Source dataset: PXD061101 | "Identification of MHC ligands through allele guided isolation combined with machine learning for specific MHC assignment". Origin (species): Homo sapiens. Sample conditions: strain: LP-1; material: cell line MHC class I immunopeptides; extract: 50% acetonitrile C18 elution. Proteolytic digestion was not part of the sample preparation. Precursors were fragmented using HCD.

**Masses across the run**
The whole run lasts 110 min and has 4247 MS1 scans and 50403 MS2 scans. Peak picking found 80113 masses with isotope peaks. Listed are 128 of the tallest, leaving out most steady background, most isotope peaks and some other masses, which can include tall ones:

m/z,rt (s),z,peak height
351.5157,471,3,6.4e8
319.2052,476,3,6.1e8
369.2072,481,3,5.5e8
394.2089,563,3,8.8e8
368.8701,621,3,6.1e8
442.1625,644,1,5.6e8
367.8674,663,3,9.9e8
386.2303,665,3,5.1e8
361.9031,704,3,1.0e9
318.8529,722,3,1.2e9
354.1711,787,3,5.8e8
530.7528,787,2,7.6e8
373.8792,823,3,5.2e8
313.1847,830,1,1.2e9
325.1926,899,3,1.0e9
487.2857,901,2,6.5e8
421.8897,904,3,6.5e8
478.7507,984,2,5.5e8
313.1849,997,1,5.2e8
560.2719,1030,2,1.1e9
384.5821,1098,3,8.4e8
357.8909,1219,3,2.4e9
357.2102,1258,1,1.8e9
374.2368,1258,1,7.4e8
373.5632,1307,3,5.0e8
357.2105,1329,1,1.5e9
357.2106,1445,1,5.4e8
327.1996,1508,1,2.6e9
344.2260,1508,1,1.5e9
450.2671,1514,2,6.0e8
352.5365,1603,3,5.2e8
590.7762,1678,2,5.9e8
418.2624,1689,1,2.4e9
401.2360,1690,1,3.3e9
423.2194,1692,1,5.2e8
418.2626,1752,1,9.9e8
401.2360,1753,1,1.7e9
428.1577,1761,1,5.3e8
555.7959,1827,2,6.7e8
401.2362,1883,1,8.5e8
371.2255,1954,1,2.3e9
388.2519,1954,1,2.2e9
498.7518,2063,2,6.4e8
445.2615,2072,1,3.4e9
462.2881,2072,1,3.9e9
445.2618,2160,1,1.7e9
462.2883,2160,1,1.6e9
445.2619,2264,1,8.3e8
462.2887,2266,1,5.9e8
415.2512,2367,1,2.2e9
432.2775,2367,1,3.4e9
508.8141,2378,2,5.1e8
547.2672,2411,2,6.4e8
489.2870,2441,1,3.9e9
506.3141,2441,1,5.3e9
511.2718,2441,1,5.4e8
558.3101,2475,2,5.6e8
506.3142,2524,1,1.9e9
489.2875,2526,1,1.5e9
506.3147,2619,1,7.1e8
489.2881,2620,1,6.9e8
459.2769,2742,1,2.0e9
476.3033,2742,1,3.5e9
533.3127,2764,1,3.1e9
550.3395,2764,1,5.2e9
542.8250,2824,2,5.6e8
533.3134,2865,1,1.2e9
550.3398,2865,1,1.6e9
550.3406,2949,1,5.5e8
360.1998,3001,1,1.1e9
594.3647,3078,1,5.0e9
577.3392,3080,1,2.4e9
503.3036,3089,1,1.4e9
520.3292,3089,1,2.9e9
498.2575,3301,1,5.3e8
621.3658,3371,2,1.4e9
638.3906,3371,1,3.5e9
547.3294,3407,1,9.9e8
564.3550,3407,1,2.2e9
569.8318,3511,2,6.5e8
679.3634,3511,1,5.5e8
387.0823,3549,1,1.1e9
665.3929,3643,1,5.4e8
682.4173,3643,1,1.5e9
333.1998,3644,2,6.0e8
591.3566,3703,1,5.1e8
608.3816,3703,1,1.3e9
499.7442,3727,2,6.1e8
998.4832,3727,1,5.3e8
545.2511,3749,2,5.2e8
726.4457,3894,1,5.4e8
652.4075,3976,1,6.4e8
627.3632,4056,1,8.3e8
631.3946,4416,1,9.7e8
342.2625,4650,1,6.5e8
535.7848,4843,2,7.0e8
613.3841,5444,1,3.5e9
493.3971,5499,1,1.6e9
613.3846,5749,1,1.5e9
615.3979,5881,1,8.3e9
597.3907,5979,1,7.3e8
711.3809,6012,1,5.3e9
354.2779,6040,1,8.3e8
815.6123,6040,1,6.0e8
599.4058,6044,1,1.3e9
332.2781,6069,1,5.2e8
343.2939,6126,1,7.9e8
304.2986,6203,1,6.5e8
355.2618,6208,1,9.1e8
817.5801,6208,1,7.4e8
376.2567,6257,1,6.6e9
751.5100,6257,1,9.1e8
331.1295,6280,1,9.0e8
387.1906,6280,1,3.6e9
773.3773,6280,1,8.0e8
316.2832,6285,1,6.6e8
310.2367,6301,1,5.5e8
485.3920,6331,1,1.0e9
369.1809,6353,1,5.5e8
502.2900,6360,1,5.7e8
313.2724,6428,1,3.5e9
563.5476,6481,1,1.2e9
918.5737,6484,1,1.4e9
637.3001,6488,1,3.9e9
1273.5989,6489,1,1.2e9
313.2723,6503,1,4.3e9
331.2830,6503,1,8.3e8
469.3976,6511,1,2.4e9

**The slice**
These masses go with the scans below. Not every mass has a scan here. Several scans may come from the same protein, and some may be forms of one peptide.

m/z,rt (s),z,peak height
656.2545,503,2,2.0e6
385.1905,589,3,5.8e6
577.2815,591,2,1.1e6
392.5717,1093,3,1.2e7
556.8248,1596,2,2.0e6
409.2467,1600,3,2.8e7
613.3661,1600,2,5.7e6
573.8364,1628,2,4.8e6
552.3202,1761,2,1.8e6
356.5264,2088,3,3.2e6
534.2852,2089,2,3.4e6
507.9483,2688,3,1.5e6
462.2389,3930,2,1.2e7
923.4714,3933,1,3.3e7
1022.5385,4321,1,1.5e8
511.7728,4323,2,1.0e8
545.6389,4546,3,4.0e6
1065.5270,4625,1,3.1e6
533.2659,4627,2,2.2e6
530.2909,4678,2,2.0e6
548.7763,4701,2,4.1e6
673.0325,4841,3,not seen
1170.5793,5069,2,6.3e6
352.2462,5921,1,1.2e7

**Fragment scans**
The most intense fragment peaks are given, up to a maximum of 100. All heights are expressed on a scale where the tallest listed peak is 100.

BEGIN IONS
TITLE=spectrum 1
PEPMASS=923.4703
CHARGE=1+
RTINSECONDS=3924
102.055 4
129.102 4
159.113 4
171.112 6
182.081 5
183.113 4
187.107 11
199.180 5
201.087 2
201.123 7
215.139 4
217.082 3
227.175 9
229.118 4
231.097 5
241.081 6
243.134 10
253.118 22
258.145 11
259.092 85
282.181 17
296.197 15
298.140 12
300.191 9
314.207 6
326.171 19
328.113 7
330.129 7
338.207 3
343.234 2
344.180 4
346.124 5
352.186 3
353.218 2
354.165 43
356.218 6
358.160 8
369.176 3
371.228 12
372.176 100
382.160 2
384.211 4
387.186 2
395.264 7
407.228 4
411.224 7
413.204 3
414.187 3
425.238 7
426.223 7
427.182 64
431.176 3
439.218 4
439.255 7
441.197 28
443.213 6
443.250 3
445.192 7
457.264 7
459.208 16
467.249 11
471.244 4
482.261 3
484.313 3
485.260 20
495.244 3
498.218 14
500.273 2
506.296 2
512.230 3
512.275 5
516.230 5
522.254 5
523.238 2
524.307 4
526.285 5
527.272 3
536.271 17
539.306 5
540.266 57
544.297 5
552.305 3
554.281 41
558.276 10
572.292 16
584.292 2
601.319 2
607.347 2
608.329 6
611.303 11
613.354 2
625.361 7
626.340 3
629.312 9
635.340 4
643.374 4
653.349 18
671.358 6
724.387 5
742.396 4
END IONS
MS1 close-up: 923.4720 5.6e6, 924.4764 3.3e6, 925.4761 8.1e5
Matched peaks:
102.055,a1+
182.081,y1+
231.097,a2+
253.118,y2+
258.145,internal SVA
259.092,b2+
282.181,internal LSV-H2O
296.197,internal ILS-H2O
300.191,internal LSV
314.207,internal ILS
338.207,internal EIL-H2O
344.180,a3+
352.186,y3+
356.218,internal EIL
371.228,internal LSVA
372.176,b3+
439.218,y4+
443.250,internal EILS
457.264,a4+
467.249,b4-H2O+
485.260,b4+
544.297,a5+
552.305,y5+
554.281,b5-H2O+
572.292,b5+
653.349,b6-H2O+
671.358,b6+
724.387,b7-H2O+
742.396,b7+
Potential peptides:
1) EEILSVAY, probability 99%
From: Nucleolar RNA helicase 2 (DDX21, Q9NR30)

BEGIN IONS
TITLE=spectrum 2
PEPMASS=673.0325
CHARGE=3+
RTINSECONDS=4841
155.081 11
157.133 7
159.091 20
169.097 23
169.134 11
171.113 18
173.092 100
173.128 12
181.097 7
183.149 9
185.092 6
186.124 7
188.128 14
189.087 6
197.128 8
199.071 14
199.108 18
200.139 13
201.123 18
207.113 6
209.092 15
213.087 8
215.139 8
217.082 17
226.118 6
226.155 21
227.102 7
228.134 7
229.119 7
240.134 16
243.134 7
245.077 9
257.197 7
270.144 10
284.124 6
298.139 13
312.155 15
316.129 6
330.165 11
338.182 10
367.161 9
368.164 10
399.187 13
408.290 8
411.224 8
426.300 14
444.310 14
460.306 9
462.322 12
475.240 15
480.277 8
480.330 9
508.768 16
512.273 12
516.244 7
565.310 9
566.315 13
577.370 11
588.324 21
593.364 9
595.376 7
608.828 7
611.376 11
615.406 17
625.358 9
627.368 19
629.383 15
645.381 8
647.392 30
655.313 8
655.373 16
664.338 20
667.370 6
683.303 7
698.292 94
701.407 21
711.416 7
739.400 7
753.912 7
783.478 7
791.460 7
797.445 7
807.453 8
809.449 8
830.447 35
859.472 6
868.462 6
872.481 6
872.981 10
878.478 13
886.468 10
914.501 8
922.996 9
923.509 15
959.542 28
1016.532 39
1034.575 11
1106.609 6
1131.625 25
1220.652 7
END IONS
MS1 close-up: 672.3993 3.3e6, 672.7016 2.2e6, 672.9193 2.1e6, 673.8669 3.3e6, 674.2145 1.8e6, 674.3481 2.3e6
Matched peaks:
155.081,y2-H2O+
171.113,a2+
173.092,y2+
181.097,b2-H2O+
199.108,b2+
228.134,internal GVA
270.144,b3+
284.124,y3-H2O+
298.139,internal PAE
399.187,b4+
411.224,internal PAEL
480.277,y9-H2O++
512.273,b5+
566.315,y11++
625.358,b6+
739.400,b7+
807.453,y7+
868.462,b8-H2O+
878.478,y8+
886.468,b8+
914.501,b17-NH3++
922.996,b17++
959.542,y9-H2O+
1034.575,y10+
1131.625,y11+
Potential peptides:
1) TPAELINFPGVALRHVEPG, probability 99%
From: Cell growth regulator with EF hand domain protein 1 (CGREF1, Q99674)
Probable co-eluting peptide: ESIWEILHRY (2+, m/z 673.35): b2+ 217.082, b3+ 330.165, y2+ 338.182, y3+ 475.240, b4+ 516.244, y4+ 588.324, y5+ 701.407, y6+ 830.447, y7+ 1016.532

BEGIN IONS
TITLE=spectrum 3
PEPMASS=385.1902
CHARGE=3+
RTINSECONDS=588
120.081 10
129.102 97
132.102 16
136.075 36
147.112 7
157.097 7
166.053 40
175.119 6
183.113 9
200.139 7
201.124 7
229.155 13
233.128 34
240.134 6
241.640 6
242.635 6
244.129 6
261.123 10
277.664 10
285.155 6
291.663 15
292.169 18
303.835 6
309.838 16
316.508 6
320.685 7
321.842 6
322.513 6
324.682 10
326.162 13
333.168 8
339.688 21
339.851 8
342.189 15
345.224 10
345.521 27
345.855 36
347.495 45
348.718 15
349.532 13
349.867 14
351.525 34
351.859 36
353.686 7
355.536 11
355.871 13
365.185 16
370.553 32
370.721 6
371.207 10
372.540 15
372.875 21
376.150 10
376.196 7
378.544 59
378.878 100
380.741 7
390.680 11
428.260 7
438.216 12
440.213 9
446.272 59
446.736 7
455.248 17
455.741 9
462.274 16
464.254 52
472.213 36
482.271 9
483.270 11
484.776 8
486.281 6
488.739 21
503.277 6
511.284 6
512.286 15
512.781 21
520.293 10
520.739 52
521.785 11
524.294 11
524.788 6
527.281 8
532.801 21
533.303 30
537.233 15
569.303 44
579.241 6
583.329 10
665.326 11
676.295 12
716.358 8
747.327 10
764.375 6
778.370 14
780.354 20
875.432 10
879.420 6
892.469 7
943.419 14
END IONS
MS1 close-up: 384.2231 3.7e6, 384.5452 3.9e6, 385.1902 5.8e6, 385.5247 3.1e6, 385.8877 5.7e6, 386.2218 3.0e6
Matched peaks:
136.075,Y immonium
166.053,y1+
333.168,y6++
347.495,y9+++
365.185,y3+
390.680,y7++
440.213,y8-CH4SO++
472.213,y8++
488.739,y9-CH4SO++
520.739,y9++
537.233,y5+
665.326,y6+
716.358,y7-CH4SO+
780.354,y7+
879.420,y8-CH4SO+
943.419,y8+
Potential peptides:
1) IPYDKGDAKM[Oxidation], probability 99%
From: Inositol 1,4,5-trisphosphate-gated calcium channel ITPR3 (ITPR3, Q14573)

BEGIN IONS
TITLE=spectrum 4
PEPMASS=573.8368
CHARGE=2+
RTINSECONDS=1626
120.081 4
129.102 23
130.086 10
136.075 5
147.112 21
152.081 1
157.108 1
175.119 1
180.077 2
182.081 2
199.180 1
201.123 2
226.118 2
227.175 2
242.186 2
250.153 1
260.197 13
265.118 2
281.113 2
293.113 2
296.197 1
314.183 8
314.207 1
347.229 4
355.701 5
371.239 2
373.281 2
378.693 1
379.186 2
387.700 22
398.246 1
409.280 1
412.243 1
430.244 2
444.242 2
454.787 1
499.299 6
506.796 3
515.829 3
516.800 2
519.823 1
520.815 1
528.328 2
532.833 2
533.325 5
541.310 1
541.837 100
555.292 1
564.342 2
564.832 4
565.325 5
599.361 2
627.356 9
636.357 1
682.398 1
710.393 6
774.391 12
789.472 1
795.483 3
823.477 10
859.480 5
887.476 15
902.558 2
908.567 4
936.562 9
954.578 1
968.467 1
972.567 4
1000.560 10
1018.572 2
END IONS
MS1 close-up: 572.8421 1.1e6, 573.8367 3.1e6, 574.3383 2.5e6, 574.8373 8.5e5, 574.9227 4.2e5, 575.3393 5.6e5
Matched peaks:
129.102,y1-H2O+
130.086,y1-NH3+
147.112,y1+
242.186,y2-H2O+
250.153,b4++
260.197,y2+
314.183,b5++
371.239,b3+
373.281,y3+
378.693,b6-H2O++
379.186,b6-NH3++
387.700,b6++
444.242,b7++
499.299,b4+
541.837,precursor-CH4SO++
564.832,precursor-H2O++
565.325,precursor-NH3++
599.361,a5+
627.356,b5+
710.393,b6-CH4SO+
774.391,b6+
823.477,b7-CH4SO+
859.480,a7+
887.476,b7+
936.562,b8-CH4SO+
972.567,a8+
1000.560,b8+
Potential peptides:
1) RTLQQM[Oxidation]LLK, probability 95%
From: Inositol 1,4,5-trisphosphate-gated calcium channel ITPR3 (ITPR3, Q14573)

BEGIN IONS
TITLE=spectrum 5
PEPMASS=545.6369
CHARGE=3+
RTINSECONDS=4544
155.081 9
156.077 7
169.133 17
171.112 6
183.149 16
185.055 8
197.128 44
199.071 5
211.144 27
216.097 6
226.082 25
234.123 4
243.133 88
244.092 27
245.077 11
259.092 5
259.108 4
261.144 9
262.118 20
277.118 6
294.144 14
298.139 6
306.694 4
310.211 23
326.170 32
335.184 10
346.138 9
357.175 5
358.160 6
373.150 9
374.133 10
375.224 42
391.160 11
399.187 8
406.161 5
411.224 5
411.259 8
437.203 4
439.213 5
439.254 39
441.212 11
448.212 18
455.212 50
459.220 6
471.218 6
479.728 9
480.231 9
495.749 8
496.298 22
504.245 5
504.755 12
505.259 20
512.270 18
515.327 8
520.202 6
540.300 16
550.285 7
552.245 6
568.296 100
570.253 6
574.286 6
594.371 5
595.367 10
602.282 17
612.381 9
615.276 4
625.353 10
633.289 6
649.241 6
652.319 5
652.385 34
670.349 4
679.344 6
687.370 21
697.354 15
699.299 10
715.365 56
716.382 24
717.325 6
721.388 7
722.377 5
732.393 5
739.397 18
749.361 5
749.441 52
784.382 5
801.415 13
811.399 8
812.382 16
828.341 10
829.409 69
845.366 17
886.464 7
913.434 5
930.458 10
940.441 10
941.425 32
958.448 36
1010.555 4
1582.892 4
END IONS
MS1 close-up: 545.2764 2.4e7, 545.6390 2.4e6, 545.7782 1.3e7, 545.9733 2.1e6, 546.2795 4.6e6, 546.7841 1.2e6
Compared with scan 2, the neutral mass is about 382.19 Da lighter. Shared peaks include that scan's b4+, b5+, b6+, b7+ and b8+. Shifted by that mass, divided by the ion's charge: scan 2's y8+ to 496.298 (y4+ here), y10+ to 652.385 (y6+ here), y11+ to 749.441 (y7+ here), y11++ to 375.224 (y7++ here).
Matched peaks:
156.077,y1+
171.112,a2+
375.224,y7++
399.187,b4+
496.298,y4+
512.270,b5+
595.367,y5+
625.353,b6+
652.385,y6+
721.388,b7-H2O+
722.377,b7-NH3+
739.397,b7+
749.441,y7+
886.464,b8+
1010.555,y9+
Potential peptides:
1) TPAELINFPGVALRH, probability 99%
From: Cell growth regulator with EF hand domain protein 1 (CGREF1, Q99674)

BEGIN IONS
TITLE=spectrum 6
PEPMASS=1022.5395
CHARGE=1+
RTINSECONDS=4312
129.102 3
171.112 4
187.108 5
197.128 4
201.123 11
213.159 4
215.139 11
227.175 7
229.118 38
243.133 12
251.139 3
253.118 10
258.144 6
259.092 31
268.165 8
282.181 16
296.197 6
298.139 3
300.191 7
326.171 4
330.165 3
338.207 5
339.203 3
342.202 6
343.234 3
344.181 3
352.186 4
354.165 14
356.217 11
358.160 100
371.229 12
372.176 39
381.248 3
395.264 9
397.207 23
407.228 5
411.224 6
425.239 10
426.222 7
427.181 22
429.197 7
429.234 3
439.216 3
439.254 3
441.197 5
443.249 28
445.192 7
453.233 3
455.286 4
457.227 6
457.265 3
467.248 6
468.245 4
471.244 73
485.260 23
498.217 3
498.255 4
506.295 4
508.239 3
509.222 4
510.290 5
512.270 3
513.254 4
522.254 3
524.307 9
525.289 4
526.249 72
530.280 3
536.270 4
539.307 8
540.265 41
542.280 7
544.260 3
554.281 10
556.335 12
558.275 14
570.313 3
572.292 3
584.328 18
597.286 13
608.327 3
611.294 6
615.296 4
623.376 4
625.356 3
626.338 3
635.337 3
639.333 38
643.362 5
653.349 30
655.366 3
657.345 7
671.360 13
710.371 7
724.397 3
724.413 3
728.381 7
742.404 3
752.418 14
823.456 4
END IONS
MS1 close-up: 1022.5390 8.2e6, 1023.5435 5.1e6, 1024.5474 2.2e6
Compared with scan 1, this peptide measures about 99.07 Da heavier. The peaks in common include scan 1's y2+, y3+ and y4+. Shifted by that mass: that scan's b2+ to 358.160 (b3+ here), b3+ to 471.244 (b4+ here), b4+ to 584.328 (b5+ here), b5+ to 671.360 (b6+ here).
Matched peaks:
201.123,a2+
229.118,b2+
253.118,y2+
258.144,internal SVA
282.181,internal LSV-H2O
300.191,internal LSV
330.165,a3+
338.207,internal EIL-H2O
352.186,y3+
354.165,internal EEI-H2O
356.217,internal EIL
358.160,b3+
371.229,internal LSVA
372.176,internal EEI
439.216,y4+
443.249,a4+
453.233,b4-H2O+
471.244,b4+
485.260,internal EEIL
556.335,a5+
584.328,b5+
643.362,a6+
653.349,b6-H2O+
671.360,b6+
752.418,b7-H2O+
823.456,b8-H2O+
Potential peptides:
1) VEEILSVAY, probability 99%
From: Nucleolar RNA helicase 2 (DDX21, Q9NR30)

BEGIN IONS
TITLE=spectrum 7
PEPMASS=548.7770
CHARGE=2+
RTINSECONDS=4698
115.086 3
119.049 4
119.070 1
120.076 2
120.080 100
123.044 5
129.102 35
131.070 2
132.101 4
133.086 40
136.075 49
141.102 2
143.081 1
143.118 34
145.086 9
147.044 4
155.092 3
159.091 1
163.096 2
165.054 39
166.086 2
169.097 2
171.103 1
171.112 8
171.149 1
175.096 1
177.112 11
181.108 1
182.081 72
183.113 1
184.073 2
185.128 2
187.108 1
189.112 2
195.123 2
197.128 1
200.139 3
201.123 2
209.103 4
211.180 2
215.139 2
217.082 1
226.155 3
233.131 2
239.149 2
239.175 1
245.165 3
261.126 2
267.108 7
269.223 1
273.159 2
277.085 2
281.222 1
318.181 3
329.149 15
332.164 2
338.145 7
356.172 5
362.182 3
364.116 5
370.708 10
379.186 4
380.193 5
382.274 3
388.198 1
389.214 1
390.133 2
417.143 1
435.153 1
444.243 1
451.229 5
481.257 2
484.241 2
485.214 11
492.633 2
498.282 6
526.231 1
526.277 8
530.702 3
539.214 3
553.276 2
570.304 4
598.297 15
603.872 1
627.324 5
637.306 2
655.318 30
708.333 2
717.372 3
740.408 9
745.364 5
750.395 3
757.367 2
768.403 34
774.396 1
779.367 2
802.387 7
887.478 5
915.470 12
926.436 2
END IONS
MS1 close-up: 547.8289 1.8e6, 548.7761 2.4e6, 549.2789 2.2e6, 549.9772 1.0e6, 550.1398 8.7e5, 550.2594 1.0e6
Matched peaks:
120.080,F immonium
136.075,Y immonium
143.118,a2+
171.112,b2+
181.108,internal AH-CO
182.081,y1+
209.103,internal AH
267.108,internal HE
318.181,b3+
329.149,y2+
338.145,internal AHE
356.172,internal FAH
362.182,internal HEL-H2O
380.193,internal HEL
389.214,b4+
451.229,internal AHEL
485.214,internal FAHE
498.282,a5+
526.277,b5+
627.324,a6+
637.306,b6-H2O+
655.318,b6+
708.333,y5+
740.408,a7+
750.395,b7-H2O+
768.403,b7+
779.367,y6+
887.478,a8+
915.470,b8+
926.436,y7+
Potential peptides:
1) GLFAHELFY, probability 99%
From: Inositol 1,4,5-trisphosphate-gated calcium channel ITPR3 (ITPR3, Q14573)

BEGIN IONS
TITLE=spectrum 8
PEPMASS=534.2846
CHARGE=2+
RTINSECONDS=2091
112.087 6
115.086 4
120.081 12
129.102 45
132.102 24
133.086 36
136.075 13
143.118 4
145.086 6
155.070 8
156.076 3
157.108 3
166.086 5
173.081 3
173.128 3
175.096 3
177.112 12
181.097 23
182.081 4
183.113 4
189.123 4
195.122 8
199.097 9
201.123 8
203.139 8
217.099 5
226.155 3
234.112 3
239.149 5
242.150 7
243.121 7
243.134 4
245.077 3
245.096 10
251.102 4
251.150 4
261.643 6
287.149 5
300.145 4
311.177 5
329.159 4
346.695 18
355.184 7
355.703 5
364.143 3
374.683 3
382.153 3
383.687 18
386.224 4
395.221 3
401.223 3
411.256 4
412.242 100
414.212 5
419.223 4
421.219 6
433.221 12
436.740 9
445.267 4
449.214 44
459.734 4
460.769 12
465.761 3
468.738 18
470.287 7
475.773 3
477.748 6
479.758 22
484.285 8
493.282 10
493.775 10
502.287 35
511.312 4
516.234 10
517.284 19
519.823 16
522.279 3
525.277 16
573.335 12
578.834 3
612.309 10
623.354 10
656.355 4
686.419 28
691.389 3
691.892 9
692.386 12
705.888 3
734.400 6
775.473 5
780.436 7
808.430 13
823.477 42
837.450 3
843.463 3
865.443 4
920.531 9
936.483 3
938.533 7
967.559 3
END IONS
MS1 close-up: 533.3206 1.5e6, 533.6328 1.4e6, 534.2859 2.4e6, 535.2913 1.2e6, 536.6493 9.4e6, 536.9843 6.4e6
Matched peaks:
112.087,R-NH3 immonium
132.102,y1+
181.097,b2-CH4SO+
203.139,y2+
217.099,a2+
245.096,b2+
364.143,b3-H2O+
374.683,b6-H2O++
382.153,b3+
383.687,b6++
412.242,y7++
433.221,b7++
459.734,b8-H2O++
460.769,y8++
468.738,b8++
484.285,internal LRDV
502.287,precursor-CH4SO++
522.279,internal HLRD
525.277,precursor-H2O++
573.335,y5+
686.419,y6+
823.477,y7+
920.531,y8+
Potential peptides:
1) M[Oxidation]PHLRDVAL, probability 99%
From: Insulin receptor-related protein (INSRR, P14616)

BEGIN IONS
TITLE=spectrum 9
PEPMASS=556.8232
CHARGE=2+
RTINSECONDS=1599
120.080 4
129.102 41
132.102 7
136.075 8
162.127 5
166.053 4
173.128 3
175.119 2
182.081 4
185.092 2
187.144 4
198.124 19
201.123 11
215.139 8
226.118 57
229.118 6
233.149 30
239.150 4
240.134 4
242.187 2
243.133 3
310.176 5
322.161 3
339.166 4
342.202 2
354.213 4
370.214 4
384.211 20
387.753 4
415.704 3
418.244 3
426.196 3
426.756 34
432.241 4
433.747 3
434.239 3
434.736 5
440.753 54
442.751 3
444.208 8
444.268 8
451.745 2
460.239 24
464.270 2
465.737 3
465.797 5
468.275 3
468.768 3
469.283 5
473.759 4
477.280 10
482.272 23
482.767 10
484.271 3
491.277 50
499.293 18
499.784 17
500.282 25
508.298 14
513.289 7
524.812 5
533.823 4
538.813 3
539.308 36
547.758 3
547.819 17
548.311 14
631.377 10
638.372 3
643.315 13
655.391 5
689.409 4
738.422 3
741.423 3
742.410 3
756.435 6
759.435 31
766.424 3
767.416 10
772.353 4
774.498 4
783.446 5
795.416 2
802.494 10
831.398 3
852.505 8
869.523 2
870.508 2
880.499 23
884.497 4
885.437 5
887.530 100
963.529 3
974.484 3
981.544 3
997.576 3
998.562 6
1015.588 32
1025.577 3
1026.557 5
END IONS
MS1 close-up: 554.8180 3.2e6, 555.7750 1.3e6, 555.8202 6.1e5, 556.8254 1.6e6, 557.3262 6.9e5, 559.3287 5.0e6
Matched peaks:
132.102,y1+
198.124,a2+
215.139,y2-H2O+
226.118,b2+
233.149,y2+
243.133,internal EI
354.213,b3+
384.211,b6++
432.241,b7-NH3++
440.753,b7++
444.268,y7++
482.272,b4+
482.767,b8-NH3++
491.277,b8++
499.293,y8-H2O++
499.784,y8-NH3++
500.282,internal REIT
508.298,y8++
547.819,precursor-H2O++
548.311,precursor-NH3++
631.377,y5+
638.372,b5+
741.423,y6-H2O+
742.410,y6-NH3+
759.435,y6+
767.416,b6+
852.505,a7+
869.523,y7-H2O+
870.508,y7-NH3+
880.499,b7+
887.530,y7+
963.529,b8-H2O+
981.544,b8+
997.576,y8-H2O+
998.562,y8-NH3+
1015.588,y8+
Potential peptides:
1) PQKQREITL, probability 99%
From: Nucleolar RNA helicase 2 (DDX21, Q9NR30)

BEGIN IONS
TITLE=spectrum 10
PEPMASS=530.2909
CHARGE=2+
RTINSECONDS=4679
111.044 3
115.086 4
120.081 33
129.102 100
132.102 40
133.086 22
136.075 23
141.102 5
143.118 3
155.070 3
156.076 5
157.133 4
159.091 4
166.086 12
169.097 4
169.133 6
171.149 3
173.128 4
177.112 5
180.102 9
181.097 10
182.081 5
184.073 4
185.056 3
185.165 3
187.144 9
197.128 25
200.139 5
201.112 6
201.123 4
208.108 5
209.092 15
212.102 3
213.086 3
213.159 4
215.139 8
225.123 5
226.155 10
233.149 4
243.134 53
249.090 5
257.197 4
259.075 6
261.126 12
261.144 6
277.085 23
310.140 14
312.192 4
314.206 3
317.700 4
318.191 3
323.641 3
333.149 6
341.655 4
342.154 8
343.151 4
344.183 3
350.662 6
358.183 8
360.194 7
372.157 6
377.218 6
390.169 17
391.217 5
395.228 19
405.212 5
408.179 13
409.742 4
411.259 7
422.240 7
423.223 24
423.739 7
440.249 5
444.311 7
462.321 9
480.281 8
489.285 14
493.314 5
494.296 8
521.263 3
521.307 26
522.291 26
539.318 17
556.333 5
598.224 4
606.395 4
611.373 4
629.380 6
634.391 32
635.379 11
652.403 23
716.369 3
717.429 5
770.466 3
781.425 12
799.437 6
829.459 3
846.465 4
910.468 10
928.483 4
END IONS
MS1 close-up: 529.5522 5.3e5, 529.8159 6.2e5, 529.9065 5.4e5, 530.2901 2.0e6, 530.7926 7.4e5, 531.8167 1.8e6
Matched peaks:
132.102,y1+
208.108,b2-H2O+
209.092,b2-NH3+
243.134,y2-H2O+
261.144,y2+
310.140,b3-NH3+
312.192,internal PTL
314.206,internal TLV
344.183,y3-CH4SO+
360.194,internal VIM[Oxidation]
390.169,y3-H2O+
408.179,y3+
411.259,internal PTLV
422.240,b4-H2O+
423.223,b4-NH3+
440.249,b4+
521.263,y4+
521.307,b5-H2O+
522.291,b5-NH3+
539.318,b5+
556.333,y5-CH4SO+
634.391,b6-H2O+
635.379,b6-NH3+
652.403,b6+
770.466,y7-CH4SO+
781.425,b7-H2O+
799.437,b7+
910.468,b8-H2O+
928.483,b8+
Potential peptides:
1) QPTLVIM[Oxidation]EL, probability 99%
From: Insulin receptor-related protein (INSRR, P14616) (or a close relative)

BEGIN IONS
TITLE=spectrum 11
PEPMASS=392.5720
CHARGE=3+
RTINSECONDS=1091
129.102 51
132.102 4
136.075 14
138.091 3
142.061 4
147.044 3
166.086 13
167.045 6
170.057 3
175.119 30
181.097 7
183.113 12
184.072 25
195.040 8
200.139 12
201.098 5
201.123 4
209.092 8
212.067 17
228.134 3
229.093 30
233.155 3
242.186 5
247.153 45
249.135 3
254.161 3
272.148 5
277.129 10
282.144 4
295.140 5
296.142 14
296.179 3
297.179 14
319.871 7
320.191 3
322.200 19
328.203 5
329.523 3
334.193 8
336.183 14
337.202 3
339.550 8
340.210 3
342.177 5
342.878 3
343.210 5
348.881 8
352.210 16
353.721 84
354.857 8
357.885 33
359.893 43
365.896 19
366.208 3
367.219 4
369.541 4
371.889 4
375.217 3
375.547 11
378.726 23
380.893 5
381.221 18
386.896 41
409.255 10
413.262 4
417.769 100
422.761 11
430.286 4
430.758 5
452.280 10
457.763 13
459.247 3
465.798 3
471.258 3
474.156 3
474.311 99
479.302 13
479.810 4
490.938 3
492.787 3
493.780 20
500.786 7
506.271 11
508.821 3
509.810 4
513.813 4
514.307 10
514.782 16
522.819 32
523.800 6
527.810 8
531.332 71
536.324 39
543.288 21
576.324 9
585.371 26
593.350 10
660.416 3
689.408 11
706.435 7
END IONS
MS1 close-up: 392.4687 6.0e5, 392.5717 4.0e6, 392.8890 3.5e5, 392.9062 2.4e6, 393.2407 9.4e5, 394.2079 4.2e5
Matched peaks:
136.075,Y immonium
175.119,y1+
200.139,internal NI-CO
201.098,a2+
212.067,b2-NH3+
228.134,internal NI
229.093,b2+
242.186,internal IK
297.179,y4++
342.177,b3+
353.721,y5++
386.896,precursor-NH3+++
409.255,y6-NH3++
413.262,y3-NH3+
417.769,y6++
430.286,y3+
465.798,y7-NH3++
474.311,y7++
492.787,b8-NH3++
522.819,y8-NH3++
531.332,y8++
576.324,y4-NH3+
593.350,y4+
689.408,y5-NH3+
706.435,y5+
Potential peptides:
1) NNIKLYVRR, probability 99%
From: Heat shock protein HSP 90-beta (HSP90AB1, P08238) (or a close relative)

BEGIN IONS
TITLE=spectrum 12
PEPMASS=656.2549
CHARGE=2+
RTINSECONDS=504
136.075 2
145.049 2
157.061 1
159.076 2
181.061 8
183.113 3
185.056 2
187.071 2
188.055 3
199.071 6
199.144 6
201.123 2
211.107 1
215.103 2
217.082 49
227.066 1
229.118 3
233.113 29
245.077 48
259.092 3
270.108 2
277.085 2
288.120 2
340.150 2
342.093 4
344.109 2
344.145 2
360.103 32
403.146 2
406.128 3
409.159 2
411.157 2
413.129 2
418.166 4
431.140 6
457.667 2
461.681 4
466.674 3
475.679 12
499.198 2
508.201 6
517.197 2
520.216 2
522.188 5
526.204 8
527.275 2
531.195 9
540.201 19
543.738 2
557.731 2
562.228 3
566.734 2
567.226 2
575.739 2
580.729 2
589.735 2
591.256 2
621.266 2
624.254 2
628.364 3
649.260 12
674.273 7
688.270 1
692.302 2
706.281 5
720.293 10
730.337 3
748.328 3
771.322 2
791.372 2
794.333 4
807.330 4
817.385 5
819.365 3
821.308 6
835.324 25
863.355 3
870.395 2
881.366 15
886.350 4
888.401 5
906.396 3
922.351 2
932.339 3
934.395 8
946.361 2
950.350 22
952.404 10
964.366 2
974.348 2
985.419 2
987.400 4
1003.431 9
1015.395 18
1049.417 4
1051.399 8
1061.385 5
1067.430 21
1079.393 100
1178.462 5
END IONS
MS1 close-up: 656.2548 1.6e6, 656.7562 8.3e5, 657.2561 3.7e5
Matched peaks:
159.076,internal AS
187.071,internal DA
201.123,internal EV-CO
211.107,internal EV-H2O
215.103,y2-H2O+
217.082,a2+
227.066,b2-H2O+
229.118,internal EV
233.113,y2+
245.077,b2+
259.092,internal EE
277.085,internal M[Oxidation]E
342.093,b3-H2O+
344.145,y3-H2O+
360.103,b3+
403.146,a4+
406.128,internal M[Oxidation]EE
411.157,b7++
413.129,b4-H2O+
431.140,b4+
466.674,b8-H2O++
475.679,b8++
520.216,internal SRM[Oxidation]E
531.195,b9-H2O++
540.201,b9++
562.228,internal RM[Oxidation]EE
580.729,b10-H2O++
589.735,b10++
624.254,precursor-CH4SO++
674.273,b6+
730.337,y6-CH4SO+
794.333,y6+
821.308,b7+
863.355,y7-H2O+
881.366,y7+
886.350,b8-CH4SO+
888.401,y8-CH4SO+
922.351,a8+
932.339,b8-H2O+
934.395,y8-H2O+
950.350,b8+
952.404,y8+
1003.431,y9-CH4SO+
1015.395,b9-CH4SO+
1049.417,y9-H2O+
1051.399,a9+
1061.385,b9-H2O+
1067.430,y9+
1079.393,b9+
1178.462,b10+
Potential peptides:
1) DEDASRM[Oxidation]EEVD, probability 99%
From: Heat shock protein HSP 90-beta (HSP90AB1, P08238) (or a close relative)

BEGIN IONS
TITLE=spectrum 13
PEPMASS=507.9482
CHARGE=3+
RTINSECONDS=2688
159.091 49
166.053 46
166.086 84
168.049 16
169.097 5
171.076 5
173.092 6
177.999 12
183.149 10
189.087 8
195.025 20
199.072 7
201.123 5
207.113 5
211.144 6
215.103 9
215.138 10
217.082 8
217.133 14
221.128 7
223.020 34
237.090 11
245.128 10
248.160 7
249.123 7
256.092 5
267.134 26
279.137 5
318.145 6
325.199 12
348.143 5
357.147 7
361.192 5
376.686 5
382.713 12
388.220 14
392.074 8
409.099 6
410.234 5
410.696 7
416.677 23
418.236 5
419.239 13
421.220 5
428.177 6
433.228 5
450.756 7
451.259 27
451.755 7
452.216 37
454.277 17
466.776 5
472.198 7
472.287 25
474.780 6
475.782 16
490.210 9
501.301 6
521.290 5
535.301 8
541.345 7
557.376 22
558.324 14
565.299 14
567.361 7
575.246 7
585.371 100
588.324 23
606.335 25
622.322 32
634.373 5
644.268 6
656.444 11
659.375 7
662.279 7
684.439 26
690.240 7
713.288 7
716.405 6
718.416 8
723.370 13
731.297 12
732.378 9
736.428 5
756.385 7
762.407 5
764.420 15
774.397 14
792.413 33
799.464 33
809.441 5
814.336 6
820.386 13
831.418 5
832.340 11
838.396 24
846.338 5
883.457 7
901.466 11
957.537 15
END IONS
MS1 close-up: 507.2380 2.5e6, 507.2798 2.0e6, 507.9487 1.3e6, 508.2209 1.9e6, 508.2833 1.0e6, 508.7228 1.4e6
Matched peaks:
248.160,y2+
388.220,y4-CH4SO+
410.696,y8-H2O++
450.756,b8++
452.216,y4+
454.277,b4-H2O+
472.287,b4+
501.301,y5-CH4SO+
557.376,a5+
558.324,y6-CH4SO+
565.299,y5+
567.361,b5-H2O+
585.371,b5+
622.322,y6+
656.444,a6+
659.375,y7-CH4SO+
684.439,b6+
723.370,y7+
774.397,y8-CH4SO+
799.464,b7+
820.386,y8-H2O+
838.396,y8+
957.537,b9+
Potential peptides:
1) RTLTIVDTGIGM[Oxidation]TK, probability 50%
2) RTLTLVDTGIGM[Oxidation]TK, probability 50%
From: Heat shock protein HSP 90-beta (HSP90AB1, P08238) (or a close relative)

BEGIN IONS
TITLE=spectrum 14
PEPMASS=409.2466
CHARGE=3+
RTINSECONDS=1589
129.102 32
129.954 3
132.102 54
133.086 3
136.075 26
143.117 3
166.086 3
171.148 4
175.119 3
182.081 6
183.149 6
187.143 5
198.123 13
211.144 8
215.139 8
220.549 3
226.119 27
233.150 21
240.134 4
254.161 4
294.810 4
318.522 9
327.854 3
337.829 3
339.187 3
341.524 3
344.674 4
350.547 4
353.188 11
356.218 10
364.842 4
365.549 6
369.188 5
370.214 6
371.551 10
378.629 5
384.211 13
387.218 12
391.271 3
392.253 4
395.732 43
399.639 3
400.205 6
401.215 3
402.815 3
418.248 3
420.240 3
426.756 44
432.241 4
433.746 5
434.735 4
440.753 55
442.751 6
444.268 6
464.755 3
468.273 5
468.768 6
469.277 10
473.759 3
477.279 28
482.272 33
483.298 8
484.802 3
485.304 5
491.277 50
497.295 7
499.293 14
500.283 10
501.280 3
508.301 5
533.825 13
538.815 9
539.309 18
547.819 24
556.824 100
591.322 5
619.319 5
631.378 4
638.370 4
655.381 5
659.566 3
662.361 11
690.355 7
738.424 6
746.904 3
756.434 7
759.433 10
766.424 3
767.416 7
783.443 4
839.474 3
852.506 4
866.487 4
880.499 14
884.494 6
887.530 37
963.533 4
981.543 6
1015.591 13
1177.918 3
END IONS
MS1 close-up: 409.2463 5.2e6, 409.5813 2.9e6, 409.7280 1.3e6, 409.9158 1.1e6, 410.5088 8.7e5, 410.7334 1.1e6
Relative to scan 9, the neutral mass is about 113.09 Da heavier. Recurring here: that scan's y1+, y2+, y5+, y6+, y7+, y7++, y8+ and y8++. Shifted by that mass, divided by the ion's charge: that scan's b6+ to 880.499 (b7+ here), b6++ to 440.753 (b7++ here), b7++ to 497.295 (b8++ here), b8++ to 547.819 (b9++ here).
Matched peaks:
132.102,y1+
183.149,a2+
211.144,b2+
215.139,y2-H2O+
233.150,y2+
371.551,y9+++
432.241,b7-NH3++
440.753,b7++
444.268,y7++
482.272,internal PQKQ
497.295,b8++
499.293,y8-H2O++
500.283,internal REIT
508.301,y8++
538.815,b9-H2O++
539.309,b9-NH3++
547.819,b9++
556.824,y9++
631.378,y5+
638.370,internal PQKQR
759.433,y6+
767.416,internal PQKQRE
852.506,a7+
880.499,b7+
887.530,y7+
1015.591,y8+
Potential peptides:
1) IPQKQREITL, probability 99%
From: Nucleolar RNA helicase 2 (DDX21, Q9NR30)

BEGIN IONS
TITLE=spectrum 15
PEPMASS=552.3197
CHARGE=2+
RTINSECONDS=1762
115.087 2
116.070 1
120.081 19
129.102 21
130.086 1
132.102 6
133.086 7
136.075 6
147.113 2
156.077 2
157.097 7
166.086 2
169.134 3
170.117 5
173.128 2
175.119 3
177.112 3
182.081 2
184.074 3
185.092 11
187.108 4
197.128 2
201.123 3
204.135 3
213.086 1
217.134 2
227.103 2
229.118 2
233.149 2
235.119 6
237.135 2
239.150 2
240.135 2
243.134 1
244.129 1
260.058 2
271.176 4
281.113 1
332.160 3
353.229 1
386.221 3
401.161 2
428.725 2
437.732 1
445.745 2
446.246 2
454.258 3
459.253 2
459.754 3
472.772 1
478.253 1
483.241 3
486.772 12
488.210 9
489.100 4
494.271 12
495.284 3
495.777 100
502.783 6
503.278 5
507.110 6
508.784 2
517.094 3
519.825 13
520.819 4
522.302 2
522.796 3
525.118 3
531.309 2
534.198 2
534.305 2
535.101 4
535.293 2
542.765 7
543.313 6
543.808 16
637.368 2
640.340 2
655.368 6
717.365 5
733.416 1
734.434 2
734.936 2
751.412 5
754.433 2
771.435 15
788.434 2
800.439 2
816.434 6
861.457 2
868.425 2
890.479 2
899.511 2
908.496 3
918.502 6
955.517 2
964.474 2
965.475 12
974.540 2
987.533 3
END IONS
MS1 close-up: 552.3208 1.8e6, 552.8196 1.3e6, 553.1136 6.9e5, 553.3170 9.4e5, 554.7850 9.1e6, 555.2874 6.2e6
Matched peaks:
132.102,y1+
136.075,Y immonium
169.134,a2+
197.128,b2+
271.176,y2-NH3+
353.229,b3+
445.745,y7-NH3++
446.246,y7-NH3++ isotope
454.258,y7++
478.253,b8-NH3++
486.772,b8++
494.271,y8-NH3++
502.783,y8++
543.313,precursor-H2O++
543.808,precursor-NH3++
637.368,y5+
717.365,b6+
751.412,y6+
816.434,b7+
890.479,y7-NH3+
955.517,b8-NH3+
987.533,y8-NH3+
Potential peptides:
1) VPRNSYVRL, probability 99%
From: Inositol 1,4,5-trisphosphate-gated calcium channel ITPR3 (ITPR3, Q14573) (or a close relative)

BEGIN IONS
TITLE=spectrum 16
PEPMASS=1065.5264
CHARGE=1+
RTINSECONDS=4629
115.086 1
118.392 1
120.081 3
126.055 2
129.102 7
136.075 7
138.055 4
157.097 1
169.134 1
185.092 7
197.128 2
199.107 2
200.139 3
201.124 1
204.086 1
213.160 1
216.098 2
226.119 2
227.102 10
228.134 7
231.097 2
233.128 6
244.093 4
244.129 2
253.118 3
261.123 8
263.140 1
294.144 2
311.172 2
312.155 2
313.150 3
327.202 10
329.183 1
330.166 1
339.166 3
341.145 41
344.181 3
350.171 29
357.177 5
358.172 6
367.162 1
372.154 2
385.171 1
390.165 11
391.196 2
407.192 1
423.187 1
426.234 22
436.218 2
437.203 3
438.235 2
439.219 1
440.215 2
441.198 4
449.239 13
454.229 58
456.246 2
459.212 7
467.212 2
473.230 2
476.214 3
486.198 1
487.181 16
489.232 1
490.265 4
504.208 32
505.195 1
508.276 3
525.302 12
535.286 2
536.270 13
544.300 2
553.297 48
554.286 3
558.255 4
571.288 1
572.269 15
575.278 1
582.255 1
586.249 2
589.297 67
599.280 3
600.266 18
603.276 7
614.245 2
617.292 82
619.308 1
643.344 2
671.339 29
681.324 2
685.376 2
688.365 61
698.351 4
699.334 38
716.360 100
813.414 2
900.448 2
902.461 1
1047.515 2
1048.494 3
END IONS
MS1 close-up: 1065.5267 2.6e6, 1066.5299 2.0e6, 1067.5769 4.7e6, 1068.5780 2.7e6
Matched peaks:
120.081,F immonium
136.075,Y immonium
157.097,internal PS-CO
169.134,internal VP-CO
185.092,internal PS
197.128,internal VP
199.107,internal PE-CO
200.139,internal NI-CO
213.160,internal IV
216.098,internal EN-CO
227.102,internal PE
228.134,internal NI
233.128,a2+
244.093,internal EN
253.118,y2+
261.123,b2+
327.202,internal NIV
339.166,internal ENI-H2O
341.145,internal PEN
350.171,y3+
357.177,internal ENI
390.165,b3+
449.239,y4+
454.229,internal PENI
456.246,internal ENIV
476.214,a4+
486.198,b4-H2O+
487.181,b4-NH3+
504.208,b4+
553.297,internal PENIV
589.297,a5+
599.280,b5-H2O+
600.266,b5-NH3+
617.292,b5+
688.365,a6+
698.351,b6-H2O+
699.334,b6-NH3+
716.360,b6+
813.414,b7+
900.448,b8+
902.461,y8+
1047.515,precursor-H2O+
1048.494,precursor-NH3+
Potential peptides:
1) YPENIVPSF, probability 99%
From: TRAF-type zinc finger domain-containing protein 1 (TRAFD1, O14545)

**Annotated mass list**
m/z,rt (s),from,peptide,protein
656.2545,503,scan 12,DEDASRM[Oxidation]EEVD,HSP90AB1 (or a close relative)
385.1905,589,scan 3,IPYDKGDAKM[Oxidation],ITPR3
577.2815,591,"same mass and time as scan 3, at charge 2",IPYDKGDAKM[Oxidation],ITPR3
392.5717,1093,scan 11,NNIKLYVRR,HSP90AB1 (or a close relative)
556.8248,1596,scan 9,PQKQREITL,DDX21
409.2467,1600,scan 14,IPQKQREITL,DDX21
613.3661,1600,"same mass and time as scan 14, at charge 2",IPQKQREITL,DDX21
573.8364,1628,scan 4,RTLQQM[Oxidation]LLK,ITPR3
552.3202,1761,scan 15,VPRNSYVRL,ITPR3 (or a close relative)
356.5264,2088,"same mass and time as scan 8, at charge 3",M[Oxidation]PHLRDVAL,INSRR
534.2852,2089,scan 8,M[Oxidation]PHLRDVAL,INSRR
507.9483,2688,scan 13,RTLTIVDTGIGM[Oxidation]TK (I or L uncertain),HSP90AB1 (or a close relative)
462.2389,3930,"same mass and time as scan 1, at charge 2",EEILSVAY,DDX21
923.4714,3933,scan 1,EEILSVAY,DDX21
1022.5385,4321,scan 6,VEEILSVAY,DDX21
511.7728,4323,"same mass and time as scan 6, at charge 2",VEEILSVAY,DDX21
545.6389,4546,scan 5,TPAELINFPGVALRH,CGREF1
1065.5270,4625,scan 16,YPENIVPSF,TRAFD1
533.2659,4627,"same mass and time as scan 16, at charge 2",YPENIVPSF,TRAFD1
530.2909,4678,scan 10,QPTLVIM[Oxidation]EL,INSRR (or a close relative)
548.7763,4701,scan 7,GLFAHELFY,ITPR3
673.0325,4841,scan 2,TPAELINFPGVALRHVEPG,CGREF1
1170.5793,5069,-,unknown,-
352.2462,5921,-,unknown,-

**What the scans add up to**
- Scans 1, 6, 9 and 14: 4 peptides of Nucleolar RNA helicase 2 (DDX21, Q9NR30). These scans cover residues 353-361 and 471-480 of its 783 residues.
- Scans 2 and 5: 2 peptides of Cell growth regulator with EF hand domain protein 1 (CGREF1, Q99674). These scans cover residues 135-153 of its 318 residues.
- Scans 3, 4, 7 and 15: 4 peptides of Inositol 1,4,5-trisphosphate-gated calcium channel ITPR3 (ITPR3, Q14573). These scans cover residues 381-389, 1212-1221, 1667-1675 and 2333-2341 of its 2671 residues. 1 of the peptides could also come from a close relative.
- Scans 8 and 10: 2 peptides of Insulin receptor-related protein (INSRR, P14616). These scans cover residues 120-128 and 1053-1061 of its 1297 residues. 1 of the peptides could also come from a close relative.
- Scans 11, 12 and 13: 3 peptides of Heat shock protein HSP 90-beta (HSP90AB1, P08238). These scans cover residues 82-95, 351-359 and 714-724 of its 724 residues. Each could also come from a close relative.